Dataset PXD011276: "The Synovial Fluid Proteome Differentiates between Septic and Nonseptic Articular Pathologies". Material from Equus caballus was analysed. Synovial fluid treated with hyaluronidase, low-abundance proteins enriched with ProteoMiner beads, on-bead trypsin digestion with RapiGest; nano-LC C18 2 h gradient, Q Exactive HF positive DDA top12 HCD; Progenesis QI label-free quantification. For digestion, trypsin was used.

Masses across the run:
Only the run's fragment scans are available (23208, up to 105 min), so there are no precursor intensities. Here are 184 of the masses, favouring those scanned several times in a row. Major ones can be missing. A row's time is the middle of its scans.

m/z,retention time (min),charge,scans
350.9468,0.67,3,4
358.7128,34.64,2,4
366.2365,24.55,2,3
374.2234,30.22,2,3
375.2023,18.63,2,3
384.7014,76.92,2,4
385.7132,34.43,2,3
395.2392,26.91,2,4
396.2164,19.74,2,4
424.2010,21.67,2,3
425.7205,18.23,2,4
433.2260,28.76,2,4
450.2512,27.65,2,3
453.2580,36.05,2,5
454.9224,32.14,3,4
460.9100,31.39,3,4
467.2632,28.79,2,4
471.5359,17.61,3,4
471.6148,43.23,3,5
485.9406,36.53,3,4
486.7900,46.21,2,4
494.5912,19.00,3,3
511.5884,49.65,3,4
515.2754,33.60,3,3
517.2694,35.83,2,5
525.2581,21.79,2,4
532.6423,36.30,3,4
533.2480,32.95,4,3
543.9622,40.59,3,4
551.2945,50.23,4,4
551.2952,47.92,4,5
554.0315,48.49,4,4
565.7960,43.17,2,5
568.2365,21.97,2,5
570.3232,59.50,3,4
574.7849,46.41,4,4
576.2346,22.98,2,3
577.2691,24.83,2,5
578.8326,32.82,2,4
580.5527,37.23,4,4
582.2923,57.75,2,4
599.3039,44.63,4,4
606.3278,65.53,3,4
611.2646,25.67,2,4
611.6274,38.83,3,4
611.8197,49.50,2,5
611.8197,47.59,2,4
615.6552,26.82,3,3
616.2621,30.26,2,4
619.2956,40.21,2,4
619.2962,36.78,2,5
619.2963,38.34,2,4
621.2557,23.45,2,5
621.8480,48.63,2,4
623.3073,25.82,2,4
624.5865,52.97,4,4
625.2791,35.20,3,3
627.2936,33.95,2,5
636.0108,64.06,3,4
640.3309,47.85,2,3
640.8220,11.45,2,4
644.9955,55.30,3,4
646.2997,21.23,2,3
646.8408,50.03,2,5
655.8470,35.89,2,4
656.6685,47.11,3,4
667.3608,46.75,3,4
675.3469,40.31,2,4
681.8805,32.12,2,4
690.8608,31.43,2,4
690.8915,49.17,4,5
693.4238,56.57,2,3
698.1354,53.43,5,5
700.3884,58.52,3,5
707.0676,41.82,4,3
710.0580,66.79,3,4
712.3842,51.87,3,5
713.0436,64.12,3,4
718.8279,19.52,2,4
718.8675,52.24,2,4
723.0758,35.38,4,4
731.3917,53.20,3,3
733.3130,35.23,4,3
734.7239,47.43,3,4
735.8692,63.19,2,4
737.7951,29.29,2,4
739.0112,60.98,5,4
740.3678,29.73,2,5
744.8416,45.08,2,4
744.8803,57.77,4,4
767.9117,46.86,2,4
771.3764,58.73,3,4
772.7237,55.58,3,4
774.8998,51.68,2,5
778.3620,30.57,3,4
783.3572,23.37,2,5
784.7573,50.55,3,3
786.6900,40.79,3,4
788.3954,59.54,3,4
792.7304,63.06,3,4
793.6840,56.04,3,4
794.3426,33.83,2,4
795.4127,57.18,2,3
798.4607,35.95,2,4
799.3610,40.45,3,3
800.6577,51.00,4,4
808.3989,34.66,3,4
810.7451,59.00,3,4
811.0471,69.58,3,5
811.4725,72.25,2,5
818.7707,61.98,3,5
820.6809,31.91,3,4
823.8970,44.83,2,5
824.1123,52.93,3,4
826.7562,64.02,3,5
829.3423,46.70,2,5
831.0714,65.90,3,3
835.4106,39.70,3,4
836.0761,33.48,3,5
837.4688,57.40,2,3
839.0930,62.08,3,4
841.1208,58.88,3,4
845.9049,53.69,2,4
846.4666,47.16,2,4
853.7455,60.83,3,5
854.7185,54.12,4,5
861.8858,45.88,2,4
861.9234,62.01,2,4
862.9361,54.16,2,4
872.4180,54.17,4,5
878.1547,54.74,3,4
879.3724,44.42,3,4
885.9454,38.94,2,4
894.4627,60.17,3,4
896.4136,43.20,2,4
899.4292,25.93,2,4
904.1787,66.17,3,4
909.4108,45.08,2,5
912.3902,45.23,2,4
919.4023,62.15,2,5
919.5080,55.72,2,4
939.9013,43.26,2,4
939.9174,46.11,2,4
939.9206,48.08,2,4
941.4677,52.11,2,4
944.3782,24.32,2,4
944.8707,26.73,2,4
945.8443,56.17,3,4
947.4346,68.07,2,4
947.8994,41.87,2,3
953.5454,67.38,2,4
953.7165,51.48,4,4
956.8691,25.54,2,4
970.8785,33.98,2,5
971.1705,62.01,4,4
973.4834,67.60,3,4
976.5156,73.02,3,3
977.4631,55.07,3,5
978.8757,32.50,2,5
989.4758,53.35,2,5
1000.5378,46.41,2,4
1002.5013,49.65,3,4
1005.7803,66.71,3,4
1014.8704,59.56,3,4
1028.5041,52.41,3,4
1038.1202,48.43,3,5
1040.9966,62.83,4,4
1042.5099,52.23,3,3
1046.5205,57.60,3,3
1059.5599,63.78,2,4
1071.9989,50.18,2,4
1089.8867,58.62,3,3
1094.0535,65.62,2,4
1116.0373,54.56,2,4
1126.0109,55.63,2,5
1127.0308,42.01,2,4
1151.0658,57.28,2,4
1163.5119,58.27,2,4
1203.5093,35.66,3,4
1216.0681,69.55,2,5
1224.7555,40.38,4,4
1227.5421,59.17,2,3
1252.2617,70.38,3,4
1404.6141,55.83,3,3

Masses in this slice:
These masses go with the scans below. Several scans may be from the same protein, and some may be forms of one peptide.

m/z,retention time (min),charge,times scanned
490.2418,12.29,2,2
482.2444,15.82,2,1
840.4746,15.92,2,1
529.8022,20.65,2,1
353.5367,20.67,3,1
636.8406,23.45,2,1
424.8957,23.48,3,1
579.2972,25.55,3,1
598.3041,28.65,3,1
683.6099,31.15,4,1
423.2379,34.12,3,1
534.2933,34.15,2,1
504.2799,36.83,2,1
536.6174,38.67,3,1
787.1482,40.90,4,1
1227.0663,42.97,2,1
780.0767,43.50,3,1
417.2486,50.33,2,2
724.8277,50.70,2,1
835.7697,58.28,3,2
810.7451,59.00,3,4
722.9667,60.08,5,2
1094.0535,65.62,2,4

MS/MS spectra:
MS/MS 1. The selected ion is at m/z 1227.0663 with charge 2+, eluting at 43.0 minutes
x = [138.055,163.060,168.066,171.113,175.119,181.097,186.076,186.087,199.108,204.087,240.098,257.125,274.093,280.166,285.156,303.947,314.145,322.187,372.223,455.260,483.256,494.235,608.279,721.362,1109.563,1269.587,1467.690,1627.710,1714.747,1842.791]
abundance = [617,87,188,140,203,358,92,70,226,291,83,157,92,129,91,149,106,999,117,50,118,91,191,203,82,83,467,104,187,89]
Assigned peaks:
175.119: y1 +R
322.187: y2 +F
494.235: y4 +GD
608.279: y5 +N
721.362: y6 +L
1109.563: y10
1269.587: y11 +C[Carbamidomethyl]
1467.690: y13 +PT
1627.710: y14 +C[Carbamidomethyl]
1714.747: y15 +S
199.108: b2 +PT
483.256: b5 +VGQ
181.097: b2-18
280.166: b3-18
171.113: a2
455.260: a5
186.087: internal-GQ
257.125: internal-QQ
285.156: internal-VGQ
314.145: internal-GQQ
Best hit: PTVGQQQSC[Carbamidomethyl]PTC[Carbamidomethyl]STSLLNGDFR [99%]
From: Inter-alpha-trypsin inhibitor heavy chain H1 (ITIH1, A0A9L0S1S1)

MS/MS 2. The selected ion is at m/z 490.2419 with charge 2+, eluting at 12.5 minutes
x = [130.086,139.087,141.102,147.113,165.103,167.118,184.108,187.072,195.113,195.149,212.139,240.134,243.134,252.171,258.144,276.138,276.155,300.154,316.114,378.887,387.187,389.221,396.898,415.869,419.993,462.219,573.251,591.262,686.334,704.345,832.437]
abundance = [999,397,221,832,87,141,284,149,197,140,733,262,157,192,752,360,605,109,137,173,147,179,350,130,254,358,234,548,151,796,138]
Assigned peaks:
147.113: y1 +K
276.155: y2 +E
462.219: y4 +GE
591.262: y5 +E
704.345: y6 +L
832.437: y7 +K
276.138: b2 +M[Oxidation]K
389.221: b3 +L
130.086: y1-17
258.144: y2-18
387.187: y3-18
573.251: y5-18
686.334: y6-18
212.139: b2-64
187.072: internal-EG
243.134: internal-LE
300.154: internal-LEG
316.114: internal-EGE
Best hit: M[Oxidation]KLEGEEK [99%]
From: Inter-alpha-trypsin inhibitor heavy chain H1 (ITIH1, A0A9L0S1S1)

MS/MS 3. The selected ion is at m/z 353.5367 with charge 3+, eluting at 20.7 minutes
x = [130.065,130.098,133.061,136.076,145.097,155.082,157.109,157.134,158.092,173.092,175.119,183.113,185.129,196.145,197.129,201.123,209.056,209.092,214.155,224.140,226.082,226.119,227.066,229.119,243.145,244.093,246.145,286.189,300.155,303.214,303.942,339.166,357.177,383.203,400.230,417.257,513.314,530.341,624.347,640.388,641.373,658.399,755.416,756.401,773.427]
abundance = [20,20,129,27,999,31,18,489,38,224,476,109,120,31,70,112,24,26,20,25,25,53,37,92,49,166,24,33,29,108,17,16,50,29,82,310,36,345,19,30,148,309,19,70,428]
Assigned peaks:
175.119: y1 +R
303.214: y2 +K
417.257: y3 +N
530.341: y4 +I
658.399: y5 +Q
773.427: y6 +D
173.092: b2 +TA
157.109: y1-18
158.092: y1-17
286.189: y2-17
400.230: y3-17
513.314: y4-17
641.373: y5-17
755.416: y6-18
155.082: b2-18
145.097: a2
157.134: internal-AL-28
185.129: internal-AL
201.123: internal-LD-28
229.119: internal-LD
243.145: internal-NK
244.093: internal-DQ
300.155: internal-ALD
357.177: internal-LDQ
Best hit: TALDQINKR [99%]
From: Histidine-rich glycoprotein (hrg, A0A915VF08)

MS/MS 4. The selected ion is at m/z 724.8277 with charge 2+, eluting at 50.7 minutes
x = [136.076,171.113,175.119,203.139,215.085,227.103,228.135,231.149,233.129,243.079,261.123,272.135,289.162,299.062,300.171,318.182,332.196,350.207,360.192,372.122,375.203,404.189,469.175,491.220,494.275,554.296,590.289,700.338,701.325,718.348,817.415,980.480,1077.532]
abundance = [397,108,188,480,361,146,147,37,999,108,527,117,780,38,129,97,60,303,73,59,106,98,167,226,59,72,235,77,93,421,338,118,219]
Assigned peaks:
175.119: y1 +R
289.162: y2 +N
404.189: y3 +D
491.220: y4 +S
590.289: y5 +V
718.348: y6 +Q
817.415: y7 +V
980.480: y8 +Y
1077.532: y9 +P
243.079: b2 +C[Pyro-carbamidomethyl]V
372.122: b3 +E
469.175: b4 +P
272.135: y2-17
700.338: y6-18
701.325: y6-17
215.085: a2
227.103: internal-EP
228.135: internal-VQ
233.129: internal-PY-28
261.123: internal-PY
360.192: internal-PYV
136.076: Imm-Y
Best hit: C[Pyro-carbamidomethyl]VEPYVQVSDNR [75%] / something else [25%]
From: EGF-containing fibulin-like extracellular matrix protein 2 (EFEMP2, A0A5F5PL54), if the peptide is right

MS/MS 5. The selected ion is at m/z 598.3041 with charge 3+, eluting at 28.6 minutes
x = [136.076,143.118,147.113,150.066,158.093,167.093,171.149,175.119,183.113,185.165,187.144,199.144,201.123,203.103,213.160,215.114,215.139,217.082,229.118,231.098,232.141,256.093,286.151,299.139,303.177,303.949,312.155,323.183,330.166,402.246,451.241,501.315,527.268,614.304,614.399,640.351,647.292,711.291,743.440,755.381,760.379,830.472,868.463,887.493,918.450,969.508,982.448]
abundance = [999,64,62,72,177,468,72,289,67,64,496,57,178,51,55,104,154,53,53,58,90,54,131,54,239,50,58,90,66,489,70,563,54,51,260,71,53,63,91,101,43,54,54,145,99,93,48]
Assigned peaks:
175.119: y1 +R
232.141: y2 +G
303.177: y3 +A
402.246: y4 +V
501.315: y5 +V
614.399: y6 +I
743.440: y7 +E
830.472: y8 +S
887.493: y9 +G
323.183: b2 +[Carbamidomethyl]-HK
451.241: b3 +Q
614.304: b4 +Y
158.093: y1-17
215.114: y2-17
286.151: y3-17
299.139: b4-17(2+)
167.093: a1
171.149: internal-VV-28
185.165: internal-IV-28
199.144: internal-VV
213.160: internal-IV
217.082: internal-SE
312.155: internal-SEI-18
330.166: internal-SEI
136.076: Imm-Y
Best hit: [Carbamidomethyl]-HKQYYEGSEIVVAGR [65%] / H[Carbamidomethyl]KQYYEGSEIVVAGR [10%] / something else [25%]
From: Inter-alpha-trypsin inhibitor heavy chain H1 (ITIH1, A0A9L0S1S1), if the peptide is right

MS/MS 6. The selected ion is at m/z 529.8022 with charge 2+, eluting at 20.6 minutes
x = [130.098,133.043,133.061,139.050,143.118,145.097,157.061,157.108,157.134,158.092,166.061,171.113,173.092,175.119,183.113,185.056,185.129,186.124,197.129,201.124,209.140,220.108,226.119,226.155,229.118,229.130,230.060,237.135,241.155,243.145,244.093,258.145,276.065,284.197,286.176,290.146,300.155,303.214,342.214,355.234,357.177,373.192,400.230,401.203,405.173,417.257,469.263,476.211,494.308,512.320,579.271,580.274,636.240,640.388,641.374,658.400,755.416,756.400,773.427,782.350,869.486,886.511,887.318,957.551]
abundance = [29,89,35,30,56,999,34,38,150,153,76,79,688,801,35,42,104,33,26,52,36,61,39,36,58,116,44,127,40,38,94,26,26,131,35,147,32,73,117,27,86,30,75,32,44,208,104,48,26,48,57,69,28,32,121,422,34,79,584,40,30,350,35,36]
The same neutral mass as scan 3, in a different charge state and at about the same time. Shared peaks include scan 3's b2, y1, y2, y3, y5 and y6.
Assigned peaks:
175.119: y1 +R
303.214: y2 +K
417.257: y3 +N
658.400: y5 +QI
773.427: y6 +D
886.511: y7 +L
957.551: y8 +A
173.092: b2 +TA
286.176: b3 +L
401.203: b4 +D
157.108: y1-18
158.092: y1-17
400.230: y3-17
641.374: y5-17
755.416: y6-18
869.486: y7-17
145.097: a2
157.134: internal-AL-28
185.129: internal-AL
201.124: internal-LD-28
229.118: internal-LD
243.145: internal-NK
244.093: internal-DQ
300.155: internal-ALD
357.177: internal-LDQ
Best hit: TALDQINKR [99%]
From: Histidine-rich glycoprotein (hrg, A0A915VF08)

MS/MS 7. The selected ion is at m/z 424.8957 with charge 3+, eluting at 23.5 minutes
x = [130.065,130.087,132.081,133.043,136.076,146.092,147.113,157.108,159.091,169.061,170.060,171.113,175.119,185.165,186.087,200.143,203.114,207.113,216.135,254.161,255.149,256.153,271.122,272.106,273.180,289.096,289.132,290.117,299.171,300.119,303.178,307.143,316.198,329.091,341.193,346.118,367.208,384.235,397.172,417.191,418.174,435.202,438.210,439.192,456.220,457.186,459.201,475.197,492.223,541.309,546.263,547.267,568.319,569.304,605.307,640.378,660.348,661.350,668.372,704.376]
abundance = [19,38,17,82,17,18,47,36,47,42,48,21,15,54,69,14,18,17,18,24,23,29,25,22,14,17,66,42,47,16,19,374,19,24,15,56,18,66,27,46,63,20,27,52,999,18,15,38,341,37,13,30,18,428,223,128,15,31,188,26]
Assigned peaks:
147.113: y1 +K
307.143: y2 +C[Carbamidomethyl]
435.202: y3 +Q
492.223: y4 +G
605.307: y5 +I
704.376: y6 +V
254.161: b2 +RP
341.193: b3 +S
456.220: b4 +D
569.304: b5 +I
668.372: b6 +V
130.087: y1-17
289.132: y2-18
290.117: y2-17
417.191: y3-18
418.174: y3-17
475.197: y4-17
438.210: b4-18
439.192: b4-17
541.309: a5
640.378: a6
171.113: internal-IG
186.087: internal-GQ
289.096: internal-QC[Carbamidomethyl]
299.171: internal-IGQ
300.119: internal-PSD
346.118: internal-GQC[Carbamidomethyl]
459.201: internal-IGQC[Carbamidomethyl]
133.043: Imm-C(cam)
Best hit: RPSDIVIGQC[Carbamidomethyl]K [99%]
From: Histidine-rich glycoprotein (hrg, A0A915VF08)

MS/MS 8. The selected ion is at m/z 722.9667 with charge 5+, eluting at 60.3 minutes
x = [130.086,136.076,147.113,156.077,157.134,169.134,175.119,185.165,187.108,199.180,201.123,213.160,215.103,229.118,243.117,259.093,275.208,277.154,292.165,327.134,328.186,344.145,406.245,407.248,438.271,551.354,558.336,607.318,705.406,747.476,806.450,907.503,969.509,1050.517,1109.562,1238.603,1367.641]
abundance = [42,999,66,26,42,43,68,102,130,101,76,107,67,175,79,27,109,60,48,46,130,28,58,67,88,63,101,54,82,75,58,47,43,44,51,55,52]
Assigned peaks:
147.113: y1 +K
275.208: y2 +K
438.271: y3 +Y
551.354: y4 +L
747.476: y6 +PV
907.503: y7 +C[Carbamidomethyl]
1109.562: y9 +SD
1238.603: y10 +E
1367.641: y11 +E
607.318: b6
1050.517: b10
130.086: y1-17
157.134: a2
185.165: internal-LV-28
187.108: internal-VD-28
201.123: internal-LD-28
213.160: internal-LV
215.103: internal-VD
229.118: internal-LD
259.093: internal-EE
277.154: internal-YL
292.165: internal-YK
327.134: internal-YY
328.186: internal-VLD
344.145: internal-DVE
136.076: Imm-Y
Best hit: IADAHVDKAESAAVYYLVLDVEESDC[Carbamidomethyl]PVLYKK [90%]
From: Histidine-rich glycoprotein (hrg, A0A915VF08)

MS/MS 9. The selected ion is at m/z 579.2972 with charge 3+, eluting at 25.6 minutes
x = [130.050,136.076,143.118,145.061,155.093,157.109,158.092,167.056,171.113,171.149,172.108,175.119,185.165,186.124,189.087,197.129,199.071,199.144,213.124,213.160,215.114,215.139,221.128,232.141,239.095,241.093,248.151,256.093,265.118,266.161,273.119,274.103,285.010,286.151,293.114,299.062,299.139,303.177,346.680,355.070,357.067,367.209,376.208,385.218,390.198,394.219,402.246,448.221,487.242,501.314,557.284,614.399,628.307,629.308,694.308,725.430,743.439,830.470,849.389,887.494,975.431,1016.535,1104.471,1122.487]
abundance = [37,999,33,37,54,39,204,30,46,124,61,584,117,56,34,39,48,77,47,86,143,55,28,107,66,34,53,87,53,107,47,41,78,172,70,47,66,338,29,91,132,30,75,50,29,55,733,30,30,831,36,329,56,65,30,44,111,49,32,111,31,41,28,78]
Assigned peaks:
175.119: y1 +R
232.141: y2 +G
303.177: y3 +A
402.246: y4 +V
501.314: y5 +V
614.399: y6 +I
743.439: y7 +E
830.470: y8 +S
887.494: y9 +G
1016.535: y10 +E
266.161: b2 +HK
394.219: b3 +Q
557.284: b4 +Y
849.389: b6 +YE
1122.487: b9 +GSE
157.109: y1-18
158.092: y1-17
215.114: y2-17
286.151: y3-17
385.218: y4-17
725.430: y7-18
248.151: b2-18
376.208: b3-18
975.431: b8-18
1104.471: b9-18
143.118: internal-VA-28
145.061: internal-GS
171.113: internal-VA
171.149: internal-VV-28
185.165: internal-IV-28
199.144: internal-VV
213.160: internal-IV
256.093: internal-EGS-18
265.118: internal-YE-28
274.103: internal-EGS
293.114: internal-YE
136.076: Imm-Y
Best hit: HKQYYEGSEIVVAGR [99%]
From: Inter-alpha-trypsin inhibitor heavy chain H1 (ITIH1, A0A9L0S1S1)

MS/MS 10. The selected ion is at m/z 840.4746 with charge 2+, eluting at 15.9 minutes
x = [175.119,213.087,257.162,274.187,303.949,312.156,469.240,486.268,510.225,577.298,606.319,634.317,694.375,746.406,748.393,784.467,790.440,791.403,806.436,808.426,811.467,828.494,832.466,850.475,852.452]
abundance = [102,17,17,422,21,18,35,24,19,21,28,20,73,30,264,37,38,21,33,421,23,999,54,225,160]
Assigned peaks: no ion series assigned
Best hit: not identified

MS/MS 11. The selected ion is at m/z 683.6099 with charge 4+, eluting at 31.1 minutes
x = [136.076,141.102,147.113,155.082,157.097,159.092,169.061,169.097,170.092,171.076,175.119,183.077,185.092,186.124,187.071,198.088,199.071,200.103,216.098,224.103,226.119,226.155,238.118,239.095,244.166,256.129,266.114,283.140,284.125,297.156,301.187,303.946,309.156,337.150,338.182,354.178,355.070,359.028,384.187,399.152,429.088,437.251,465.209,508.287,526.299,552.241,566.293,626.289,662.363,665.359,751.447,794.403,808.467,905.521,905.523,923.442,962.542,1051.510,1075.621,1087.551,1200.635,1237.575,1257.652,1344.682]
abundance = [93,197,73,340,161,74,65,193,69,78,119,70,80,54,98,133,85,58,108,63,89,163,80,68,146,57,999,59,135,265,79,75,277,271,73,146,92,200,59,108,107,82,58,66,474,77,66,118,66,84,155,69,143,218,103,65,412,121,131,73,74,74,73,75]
Assigned peaks:
147.113: y1 +K
244.166: y2 +P
301.187: y3 +G
526.299: y6 +PGA
751.447: y8 +PK
808.467: y9 +G
905.521: y10 +P
962.542: y11 +G
1075.621: y12 +L
187.071: b2 +EG
284.125: b3 +P
226.155: y2-18
169.061: b2-18
266.114: b3-18
337.150: b4-18
465.209: b5-18
552.241: b6-18
256.129: a3
141.102: internal-PA-28
155.082: internal-GP
157.097: internal-SP-28
169.097: internal-PA
185.092: internal-SP
198.088: internal-QS-18
200.103: internal-AQ
216.098: internal-QS
226.119: internal-GPA
283.140: internal-PGAG
297.156: internal-PAQ
309.156: internal-GPGP
354.178: internal-GPAQ
384.187: internal-PAQS
399.152: internal-PGED
508.287: internal-PKPGAG
626.289: internal-PGEDAR
Best hit: EGPAQSPGEDARPGPPLLGPGPKPGAGPK [90%]
From: Procollagen C-endopeptidase enhancer (PCOLCE, F6WZ69)
Likely interfering peptide: KWQEEVEVYR, charge 2, m/z 683.34; its peaks: y1 175.119, y2 338.182, y3 437.251, y4 566.293, y5 665.359, y6 794.403, y7 923.442, y8 1051.510

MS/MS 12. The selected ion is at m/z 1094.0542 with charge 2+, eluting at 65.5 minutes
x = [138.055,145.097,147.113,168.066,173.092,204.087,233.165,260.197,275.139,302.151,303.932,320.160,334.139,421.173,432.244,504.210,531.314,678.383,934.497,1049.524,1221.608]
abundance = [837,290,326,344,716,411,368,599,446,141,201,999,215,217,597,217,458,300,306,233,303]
Assigned peaks:
147.113: y1 +K
260.197: y2 +I
432.244: y4 +GD
531.314: y5 +V
678.383: y6 +F
934.497: y9 +GQA
1049.524: y10 +D
1221.608: y12 +TA
173.092: b2 +TA
320.160: b3 +F
302.151: b3-18
145.097: a2
334.139: internal-DFA
421.173: internal-SDFA
Best hit: TAFISDFAITADGQAFVGDIK [99%]
From: Inter-alpha-trypsin inhibitor heavy chain H1 (ITIH1, A0A9L0S1S1)

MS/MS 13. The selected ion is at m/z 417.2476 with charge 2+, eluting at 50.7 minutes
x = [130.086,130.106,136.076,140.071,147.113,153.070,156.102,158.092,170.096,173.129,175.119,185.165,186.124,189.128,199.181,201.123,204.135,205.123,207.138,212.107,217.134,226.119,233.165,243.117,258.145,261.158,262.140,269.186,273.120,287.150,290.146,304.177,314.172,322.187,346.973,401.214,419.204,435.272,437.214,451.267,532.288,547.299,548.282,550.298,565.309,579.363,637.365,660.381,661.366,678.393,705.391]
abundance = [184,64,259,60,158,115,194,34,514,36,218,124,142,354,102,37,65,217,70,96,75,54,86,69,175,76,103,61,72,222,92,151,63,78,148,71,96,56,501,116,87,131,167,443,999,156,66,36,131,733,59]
Assigned peaks: no ion series assigned
Best hit: not identified

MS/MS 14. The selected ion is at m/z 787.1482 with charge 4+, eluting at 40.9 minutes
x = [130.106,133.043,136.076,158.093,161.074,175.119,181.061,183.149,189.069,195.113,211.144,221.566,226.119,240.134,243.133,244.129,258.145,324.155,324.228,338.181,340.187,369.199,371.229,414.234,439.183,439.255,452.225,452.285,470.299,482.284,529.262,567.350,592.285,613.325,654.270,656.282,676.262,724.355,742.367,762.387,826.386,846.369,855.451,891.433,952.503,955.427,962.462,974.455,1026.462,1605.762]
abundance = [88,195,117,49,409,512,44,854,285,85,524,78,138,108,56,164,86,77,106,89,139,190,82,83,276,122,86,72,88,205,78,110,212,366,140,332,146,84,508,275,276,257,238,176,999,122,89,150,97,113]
Assigned peaks:
175.119: y1 +R
369.199: y3 +GH
482.284: y4 +L
613.325: y5 +M
742.367: y6 +E
855.451: y7 +L
952.503: y8 +P
1605.762: y14
189.069: b2 +GM
676.262: b6
846.369: b8 +GL
974.455: b9 +K
158.093: y1-17
724.355: y6-18
762.387: b14-17(2+)
161.074: a2
183.149: internal-PI-28
195.113: internal-PP
211.144: internal-PI
226.119: internal-QP
243.133: internal-LE
244.129: internal-DK
324.155: internal-PPE
324.228: internal-PII
340.187: internal-PLE
414.234: internal-KDGL
439.183: internal-PPED
439.255: internal-PIID
567.350: internal-PIIDK
654.270: internal-PPEDSQ
Best hit: GMEDKDGLKPIIDKPPEDSQPLEMLGHR [90%]
From: Inter-alpha-trypsin inhibitor heavy chain H1 (ITIH1, A0A9L0S1S1)
Likely interfering peptide: EKLVEC[Carbamidomethyl]LEGNC[Carbamidomethyl]AEGLGM[Oxidation]NYR, charge 3, m/z 786.69; its peaks: b2 258.145, y2 338.181, b3 371.229, y3 452.225, b4 470.299, y5 656.282, y7 826.386, y8 955.427, y9 1026.462

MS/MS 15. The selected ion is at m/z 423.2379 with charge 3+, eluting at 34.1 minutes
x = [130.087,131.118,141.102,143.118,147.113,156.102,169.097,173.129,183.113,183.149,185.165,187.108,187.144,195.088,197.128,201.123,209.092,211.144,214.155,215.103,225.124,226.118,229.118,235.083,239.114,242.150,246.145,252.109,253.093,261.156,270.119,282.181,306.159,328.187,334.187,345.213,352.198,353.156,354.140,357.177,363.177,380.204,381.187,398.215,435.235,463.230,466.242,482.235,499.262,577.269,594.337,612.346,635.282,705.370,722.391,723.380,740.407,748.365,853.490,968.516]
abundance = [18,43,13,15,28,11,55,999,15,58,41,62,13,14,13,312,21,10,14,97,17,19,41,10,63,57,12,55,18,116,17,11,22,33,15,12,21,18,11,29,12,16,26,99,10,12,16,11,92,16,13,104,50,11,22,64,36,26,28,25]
Assigned peaks:
147.113: y1 +K
261.156: y2 +N
398.215: y3 +H
499.262: y4 +T
612.346: y5 +L
740.407: y6 +Q
853.490: y7 +L
968.516: y8 +D
201.123: b2 +SL
130.087: y1-17
380.204: y3-18
381.187: y3-17
482.235: y4-17
594.337: y5-18
722.391: y6-18
723.380: y6-17
183.113: b2-18
282.181: b3-18
173.129: a2
187.108: internal-VD-28
214.155: internal-LQ-28
215.103: internal-VD
229.118: internal-DL
239.114: internal-TH
242.150: internal-LQ
252.109: internal-HN
328.187: internal-LVD
334.187: internal-LTH-18
352.198: internal-LTH
353.156: internal-THN
357.177: internal-DLQ
466.242: internal-LTHN
Best hit: SLVDLQLTHNK [99%]
From: Lumican (LUM, A0A9L0T021)

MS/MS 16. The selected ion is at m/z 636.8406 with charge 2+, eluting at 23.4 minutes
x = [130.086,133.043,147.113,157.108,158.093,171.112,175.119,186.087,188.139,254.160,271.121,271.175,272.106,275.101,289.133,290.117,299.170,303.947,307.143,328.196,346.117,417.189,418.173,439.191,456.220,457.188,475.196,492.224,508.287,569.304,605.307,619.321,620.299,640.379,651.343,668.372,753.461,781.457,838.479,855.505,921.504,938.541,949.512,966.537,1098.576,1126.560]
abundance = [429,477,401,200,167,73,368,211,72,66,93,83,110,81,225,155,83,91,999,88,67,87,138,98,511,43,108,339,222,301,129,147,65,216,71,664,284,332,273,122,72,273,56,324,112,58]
Same neutral mass as scan 7, at another charge and at about the same time. The peaks in common include that scan's b2, b4, b5, b6, y1, y2, y4 and y5.
Assigned peaks:
147.113: y1 +K
307.143: y2 +C[Carbamidomethyl]
492.224: y4 +GQ
605.307: y5 +I
254.160: b2 +RP
456.220: b4 +SD
569.304: b5 +I
668.372: b6 +V
781.457: b7 +I
838.479: b8 +G
966.537: b9 +Q
1126.560: b10 +C[Carbamidomethyl]
130.086: y1-17
289.133: y2-18
290.117: y2-17
417.189: y3-18
418.173: y3-17
475.196: y4-17
439.191: b4-17
651.343: b6-17
949.512: b9-17
640.379: a6
753.461: a7
938.541: a9
1098.576: a10
158.093: internal-GQ-28
171.112: internal-IG
186.087: internal-GQ
299.170: internal-IGQ
346.117: internal-GQC[Carbamidomethyl]
133.043: Imm-C(cam)
Best hit: RPSDIVIGQC[Carbamidomethyl]K [99%]
From: Histidine-rich glycoprotein (hrg, A0A915VF08)

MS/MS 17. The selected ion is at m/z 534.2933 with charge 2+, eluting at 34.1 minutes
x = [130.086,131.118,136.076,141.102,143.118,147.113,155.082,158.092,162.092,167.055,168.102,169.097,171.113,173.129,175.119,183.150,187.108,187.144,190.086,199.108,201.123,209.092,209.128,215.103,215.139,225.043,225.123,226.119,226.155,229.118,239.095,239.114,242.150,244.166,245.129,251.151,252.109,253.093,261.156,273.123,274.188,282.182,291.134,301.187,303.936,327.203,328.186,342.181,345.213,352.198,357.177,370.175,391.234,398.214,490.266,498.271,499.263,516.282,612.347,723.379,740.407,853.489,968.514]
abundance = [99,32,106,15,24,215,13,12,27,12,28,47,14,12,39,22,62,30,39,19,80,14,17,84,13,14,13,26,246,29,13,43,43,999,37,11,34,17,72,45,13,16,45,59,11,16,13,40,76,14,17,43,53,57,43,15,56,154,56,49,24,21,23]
Against scan 15, this peptide measures about 200.12 Da lighter. The peaks in common include scan 15's y1, y2, y3, y4, y5, y6, y7 and y8.
Assigned peaks:
147.113: y1 +K
261.156: y2 +N
398.214: y3 +H
499.263: y4 +T
612.347: y5 +L
740.407: y6 +Q
853.489: y7 +L
968.514: y8 +D
215.103: b2 +VD
328.186: b3 +L
130.086: y1-17
723.379: y6-17
187.108: a2
352.198: internal-LTH
357.177: internal-DLQ
Best hit: VDLQLTHNK [90%]
From: Lumican (LUM, A0A9L0T021)

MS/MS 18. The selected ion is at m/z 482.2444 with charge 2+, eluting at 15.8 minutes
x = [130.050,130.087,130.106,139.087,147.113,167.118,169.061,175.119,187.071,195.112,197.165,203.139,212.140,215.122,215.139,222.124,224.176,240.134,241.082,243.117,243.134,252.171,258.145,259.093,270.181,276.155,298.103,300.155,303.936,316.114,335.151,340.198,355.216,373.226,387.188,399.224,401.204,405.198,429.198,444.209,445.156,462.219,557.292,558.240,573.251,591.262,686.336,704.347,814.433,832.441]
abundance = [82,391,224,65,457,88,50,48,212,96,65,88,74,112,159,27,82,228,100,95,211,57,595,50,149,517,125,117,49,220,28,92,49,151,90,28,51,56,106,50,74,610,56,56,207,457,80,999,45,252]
Against scan 2, the neutral mass is about 16.00 Da lighter. Recurring here: that scan's y1, y2, y4, y5, y6 and y7. Moved by the same mass: that scan's b3 to 373.226.
Assigned peaks:
147.113: y1 +K
276.155: y2 +E
405.198: y3 +E
462.219: y4 +G
591.262: y5 +E
704.347: y6 +L
832.441: y7 +K
373.226: b3 +MKL
130.087: y1-17
258.145: y2-18
387.188: y3-18
444.209: y4-18
573.251: y5-18
686.336: y6-18
814.433: y7-18
243.117: b2-17
355.216: b3-18
169.061: internal-EG-18
187.071: internal-EG
215.139: internal-LE-28
241.082: internal-EE-18
243.134: internal-LE
259.093: internal-EE
298.103: internal-EGE-18
300.155: internal-LEG
316.114: internal-EGE
429.198: internal-LEGE
445.156: internal-EGEE
Best hit: MKLEGEEK [99%]
From: Inter-alpha-trypsin inhibitor heavy chain H1 (ITIH1, A0A9L0S1S1)

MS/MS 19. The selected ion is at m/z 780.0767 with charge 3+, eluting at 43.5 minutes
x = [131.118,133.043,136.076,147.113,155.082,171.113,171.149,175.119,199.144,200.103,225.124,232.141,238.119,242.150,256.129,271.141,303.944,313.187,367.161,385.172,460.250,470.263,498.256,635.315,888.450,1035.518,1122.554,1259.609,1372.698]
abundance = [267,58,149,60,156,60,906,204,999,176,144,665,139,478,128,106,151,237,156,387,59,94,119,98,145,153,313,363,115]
Assigned peaks:
175.119: y1 +R
232.141: y2 +G
460.250: y4 +LD
888.450: y8
1035.518: y9 +F
1122.554: y10 +S
1259.609: y11 +H
1372.698: y12 +I
199.144: b2 +VV
171.149: a2
155.082: internal-PG
200.103: internal-QA
238.119: internal-PGT-18
242.150: internal-LQ
256.129: internal-PGT
271.141: internal-QAA
313.187: internal-LQA
385.172: internal-PGTE
498.256: internal-PGTEI
635.315: internal-PGTEIH
Best hit: VVLQAAPGTEIHSFTQAQLDGR [90%]
From: Chondroitin sulfate proteoglycan 4 (CSPG4, F6T201)

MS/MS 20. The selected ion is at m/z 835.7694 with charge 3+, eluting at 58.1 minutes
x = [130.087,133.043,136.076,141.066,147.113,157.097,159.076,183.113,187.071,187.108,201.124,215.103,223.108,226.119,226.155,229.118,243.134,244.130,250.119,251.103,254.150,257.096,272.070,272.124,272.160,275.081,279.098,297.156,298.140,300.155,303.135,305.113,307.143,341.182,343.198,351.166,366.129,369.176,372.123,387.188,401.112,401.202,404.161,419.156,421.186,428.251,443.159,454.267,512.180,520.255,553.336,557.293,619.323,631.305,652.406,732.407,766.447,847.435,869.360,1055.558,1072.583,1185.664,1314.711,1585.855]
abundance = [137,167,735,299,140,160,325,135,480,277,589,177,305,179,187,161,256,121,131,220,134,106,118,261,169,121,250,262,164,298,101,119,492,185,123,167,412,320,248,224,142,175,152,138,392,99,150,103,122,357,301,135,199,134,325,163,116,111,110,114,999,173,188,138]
Assigned peaks:
147.113: y1 +K
307.143: y2 +C[Carbamidomethyl]
421.186: y3 +N
520.255: y4 +V
619.323: y5 +V
732.407: y6 +I
847.435: y7 +D
1072.583: y9 +PK
1185.664: y10 +I
1314.711: y11 +E
1585.855: y14 +SAL
187.071: b2 +AD
300.155: b3 +L
387.188: b4 +S
130.087: y1-17
404.161: y3-17
1055.558: y9-17
369.176: b4-18
159.076: a2
272.160: a3
157.097: internal-VG
183.113: internal-LS-18
187.108: internal-VS
201.124: internal-LS
215.103: internal-DV
223.108: internal-SY-28
226.155: internal-PK
229.118: internal-DL
243.134: internal-LE
244.130: internal-KD
251.103: internal-SY
272.124: internal-DVG
275.081: internal-NC[Carbamidomethyl]
279.098: internal-YD
341.182: internal-PKD
343.198: internal-VGVS
366.129: internal-SYD
401.202: internal-SALE
454.267: internal-IPKD
553.336: internal-PKDIV
652.406: internal-PKDIVV
133.043: Imm-C(cam)
136.076: Imm-Y
Best hit: ADLSYDVGVSALEIPKDIVVNC[Carbamidomethyl]K [99%]
From: Histidine-rich glycoprotein (hrg, A0A915VF08)

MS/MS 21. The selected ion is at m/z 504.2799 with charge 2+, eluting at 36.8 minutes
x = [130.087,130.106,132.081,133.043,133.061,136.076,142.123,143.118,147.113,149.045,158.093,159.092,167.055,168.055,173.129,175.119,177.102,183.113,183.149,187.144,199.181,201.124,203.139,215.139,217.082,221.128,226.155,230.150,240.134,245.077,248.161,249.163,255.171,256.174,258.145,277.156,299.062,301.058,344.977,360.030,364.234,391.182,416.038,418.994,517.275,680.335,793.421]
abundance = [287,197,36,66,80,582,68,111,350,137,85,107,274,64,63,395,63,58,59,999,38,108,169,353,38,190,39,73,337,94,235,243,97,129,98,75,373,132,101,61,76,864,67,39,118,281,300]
Assigned peaks: no ion series assigned
Best hit: not identified

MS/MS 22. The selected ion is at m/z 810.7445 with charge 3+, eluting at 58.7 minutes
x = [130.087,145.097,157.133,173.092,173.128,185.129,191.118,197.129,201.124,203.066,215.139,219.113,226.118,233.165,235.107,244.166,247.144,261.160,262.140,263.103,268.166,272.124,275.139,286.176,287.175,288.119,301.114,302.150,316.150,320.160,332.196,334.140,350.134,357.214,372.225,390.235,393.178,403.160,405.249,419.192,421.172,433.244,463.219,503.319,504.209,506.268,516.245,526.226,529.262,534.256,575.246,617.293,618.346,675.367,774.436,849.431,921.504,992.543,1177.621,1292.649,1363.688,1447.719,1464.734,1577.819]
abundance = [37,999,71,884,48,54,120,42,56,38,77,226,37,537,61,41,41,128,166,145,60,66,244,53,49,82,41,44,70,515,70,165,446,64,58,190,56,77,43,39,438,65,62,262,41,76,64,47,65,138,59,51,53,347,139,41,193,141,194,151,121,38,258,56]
Relative to scan 12, the neutral mass is about 243.12 Da heavier. Recurring here: that scan's b2 and b3. Moved by the same mass: that scan's y1 to 390.235 (y3 here), y2 to 503.319 (y4 here), y4 to 675.367 (y6 here), y5 to 774.436 (y7 here), y6 to 921.504 (y8 here).
Assigned peaks:
262.140: y2 +DK
390.235: y3 +K
503.319: y4 +I
618.346: y5 +D
675.367: y6 +G
774.436: y7 +V
921.504: y8 +F
992.543: y9 +A
1177.621: y11 +GQ
1292.649: y12 +D
1363.688: y13 +A
1464.734: y14 +T
1577.819: y15 +I
173.092: b2 +TA
320.160: b3 +F
433.244: b4 +I
130.087: y1-17
372.225: y3-18
1447.719: y14-17
302.150: b3-18
617.293: b6-18
145.097: a2
405.249: a4
157.133: internal-AI-28
173.128: internal-IS-28
185.129: internal-AI
191.118: internal-AF-28
197.129: internal-IT-18
201.124: internal-IS
203.066: internal-SD
215.139: internal-IT
219.113: internal-AF
233.165: internal-FI-28
235.107: internal-DF-28
247.144: internal-FV
261.160: internal-FI
263.103: internal-DF
268.166: internal-AIT-18
272.124: internal-VGD
286.176: internal-AIT
288.119: internal-TAD
301.114: internal-DGQ
316.150: internal-ISD
332.196: internal-AFI
334.140: internal-DFA
350.134: internal-SDF
357.214: internal-DIK
419.192: internal-FVGD
421.172: internal-SDFA
463.219: internal-FISD
Best hit: TAFISDFAITADGQAFVGDIKDK [99%]
From: Inter-alpha-trypsin inhibitor heavy chain H1 (ITIH1, A0A9L0S1S1)

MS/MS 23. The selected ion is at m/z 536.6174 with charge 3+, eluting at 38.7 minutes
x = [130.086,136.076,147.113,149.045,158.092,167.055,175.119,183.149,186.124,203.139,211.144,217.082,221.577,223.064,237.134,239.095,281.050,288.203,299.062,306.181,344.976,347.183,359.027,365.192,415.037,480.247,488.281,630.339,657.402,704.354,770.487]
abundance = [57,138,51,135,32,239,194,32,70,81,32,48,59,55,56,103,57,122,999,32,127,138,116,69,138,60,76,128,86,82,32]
Assigned peaks:
175.119: y1 +R
288.203: y2 +L
488.281: y4 +AE
704.354: y6 +SE
237.134: b2 +HV
365.192: b3 +Q
158.092: y1-17
347.183: b3-18
Best hit: HVQPTLDLSEAELR [90%]
From: Chondroitin sulfate proteoglycan 4 (CSPG4, F6T201)

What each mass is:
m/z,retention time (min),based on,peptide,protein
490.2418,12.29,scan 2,M[Oxidation]KLEGEEK,ITIH1
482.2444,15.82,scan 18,MKLEGEEK,ITIH1
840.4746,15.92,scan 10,no label,-
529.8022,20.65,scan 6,TALDQINKR,hrg
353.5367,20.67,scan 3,TALDQINKR,hrg
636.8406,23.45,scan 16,RPSDIVIGQC[Carbamidomethyl]K,hrg
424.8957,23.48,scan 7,RPSDIVIGQC[Carbamidomethyl]K,hrg
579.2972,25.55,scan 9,HKQYYEGSEIVVAGR,ITIH1
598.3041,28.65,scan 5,[Carbamidomethyl]-HKQYYEGSEIVVAGR (uncertain),"ITIH1, if the peptide is right"
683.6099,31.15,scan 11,EGPAQSPGEDARPGPPLLGPGPKPGAGPK,PCOLCE
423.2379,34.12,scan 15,SLVDLQLTHNK,LUM
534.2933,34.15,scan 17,VDLQLTHNK,LUM
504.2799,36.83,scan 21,no label,-
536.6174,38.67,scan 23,HVQPTLDLSEAELR,CSPG4
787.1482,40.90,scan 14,GMEDKDGLKPIIDKPPEDSQPLEMLGHR,ITIH1
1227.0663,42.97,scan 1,PTVGQQQSC[Carbamidomethyl]PTC[Carbamidomethyl]STSLLNGDFR,ITIH1
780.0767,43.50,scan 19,VVLQAAPGTEIHSFTQAQLDGR,CSPG4
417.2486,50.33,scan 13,no label,-
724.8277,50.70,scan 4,C[Pyro-carbamidomethyl]VEPYVQVSDNR (uncertain),"EFEMP2, if the peptide is right"
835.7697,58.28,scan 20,ADLSYDVGVSALEIPKDIVVNC[Carbamidomethyl]K,hrg
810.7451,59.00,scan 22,TAFISDFAITADGQAFVGDIKDK,ITIH1
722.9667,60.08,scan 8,IADAHVDKAESAAVYYLVLDVEESDC[Carbamidomethyl]PVLYKK,hrg
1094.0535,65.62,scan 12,TAFISDFAITADGQAFVGDIK,ITIH1

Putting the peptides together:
- Scans 1, 2, 9, 12, 14, 18 and 22: 6 peptides of Inter-alpha-trypsin inhibitor heavy chain H1 (ITIH1, A0A9L0S1S1). These scans cover residues 93-115, 235-256, 499-513, 578-585 and 612-639 of its 908 residues. Scan 5 may belong here too.
- Scans 3, 6, 7, 8, 16 and 20: 4 peptides of Histidine-rich glycoprotein (hrg, A0A915VF08). These scans cover residues 36-44, 56-87, 99-109 and 223-245 of its 509 residues.
- Scans 15 and 17: 2 peptides of Lumican (LUM, A0A9L0T021). These scans cover residues 154-164 of its 354 residues.
- Scans 19 and 23: 2 peptides of Chondroitin sulfate proteoglycan 4 (CSPG4, F6T201). These scans cover residues 456-469 and 1526-1547 of its 2326 residues.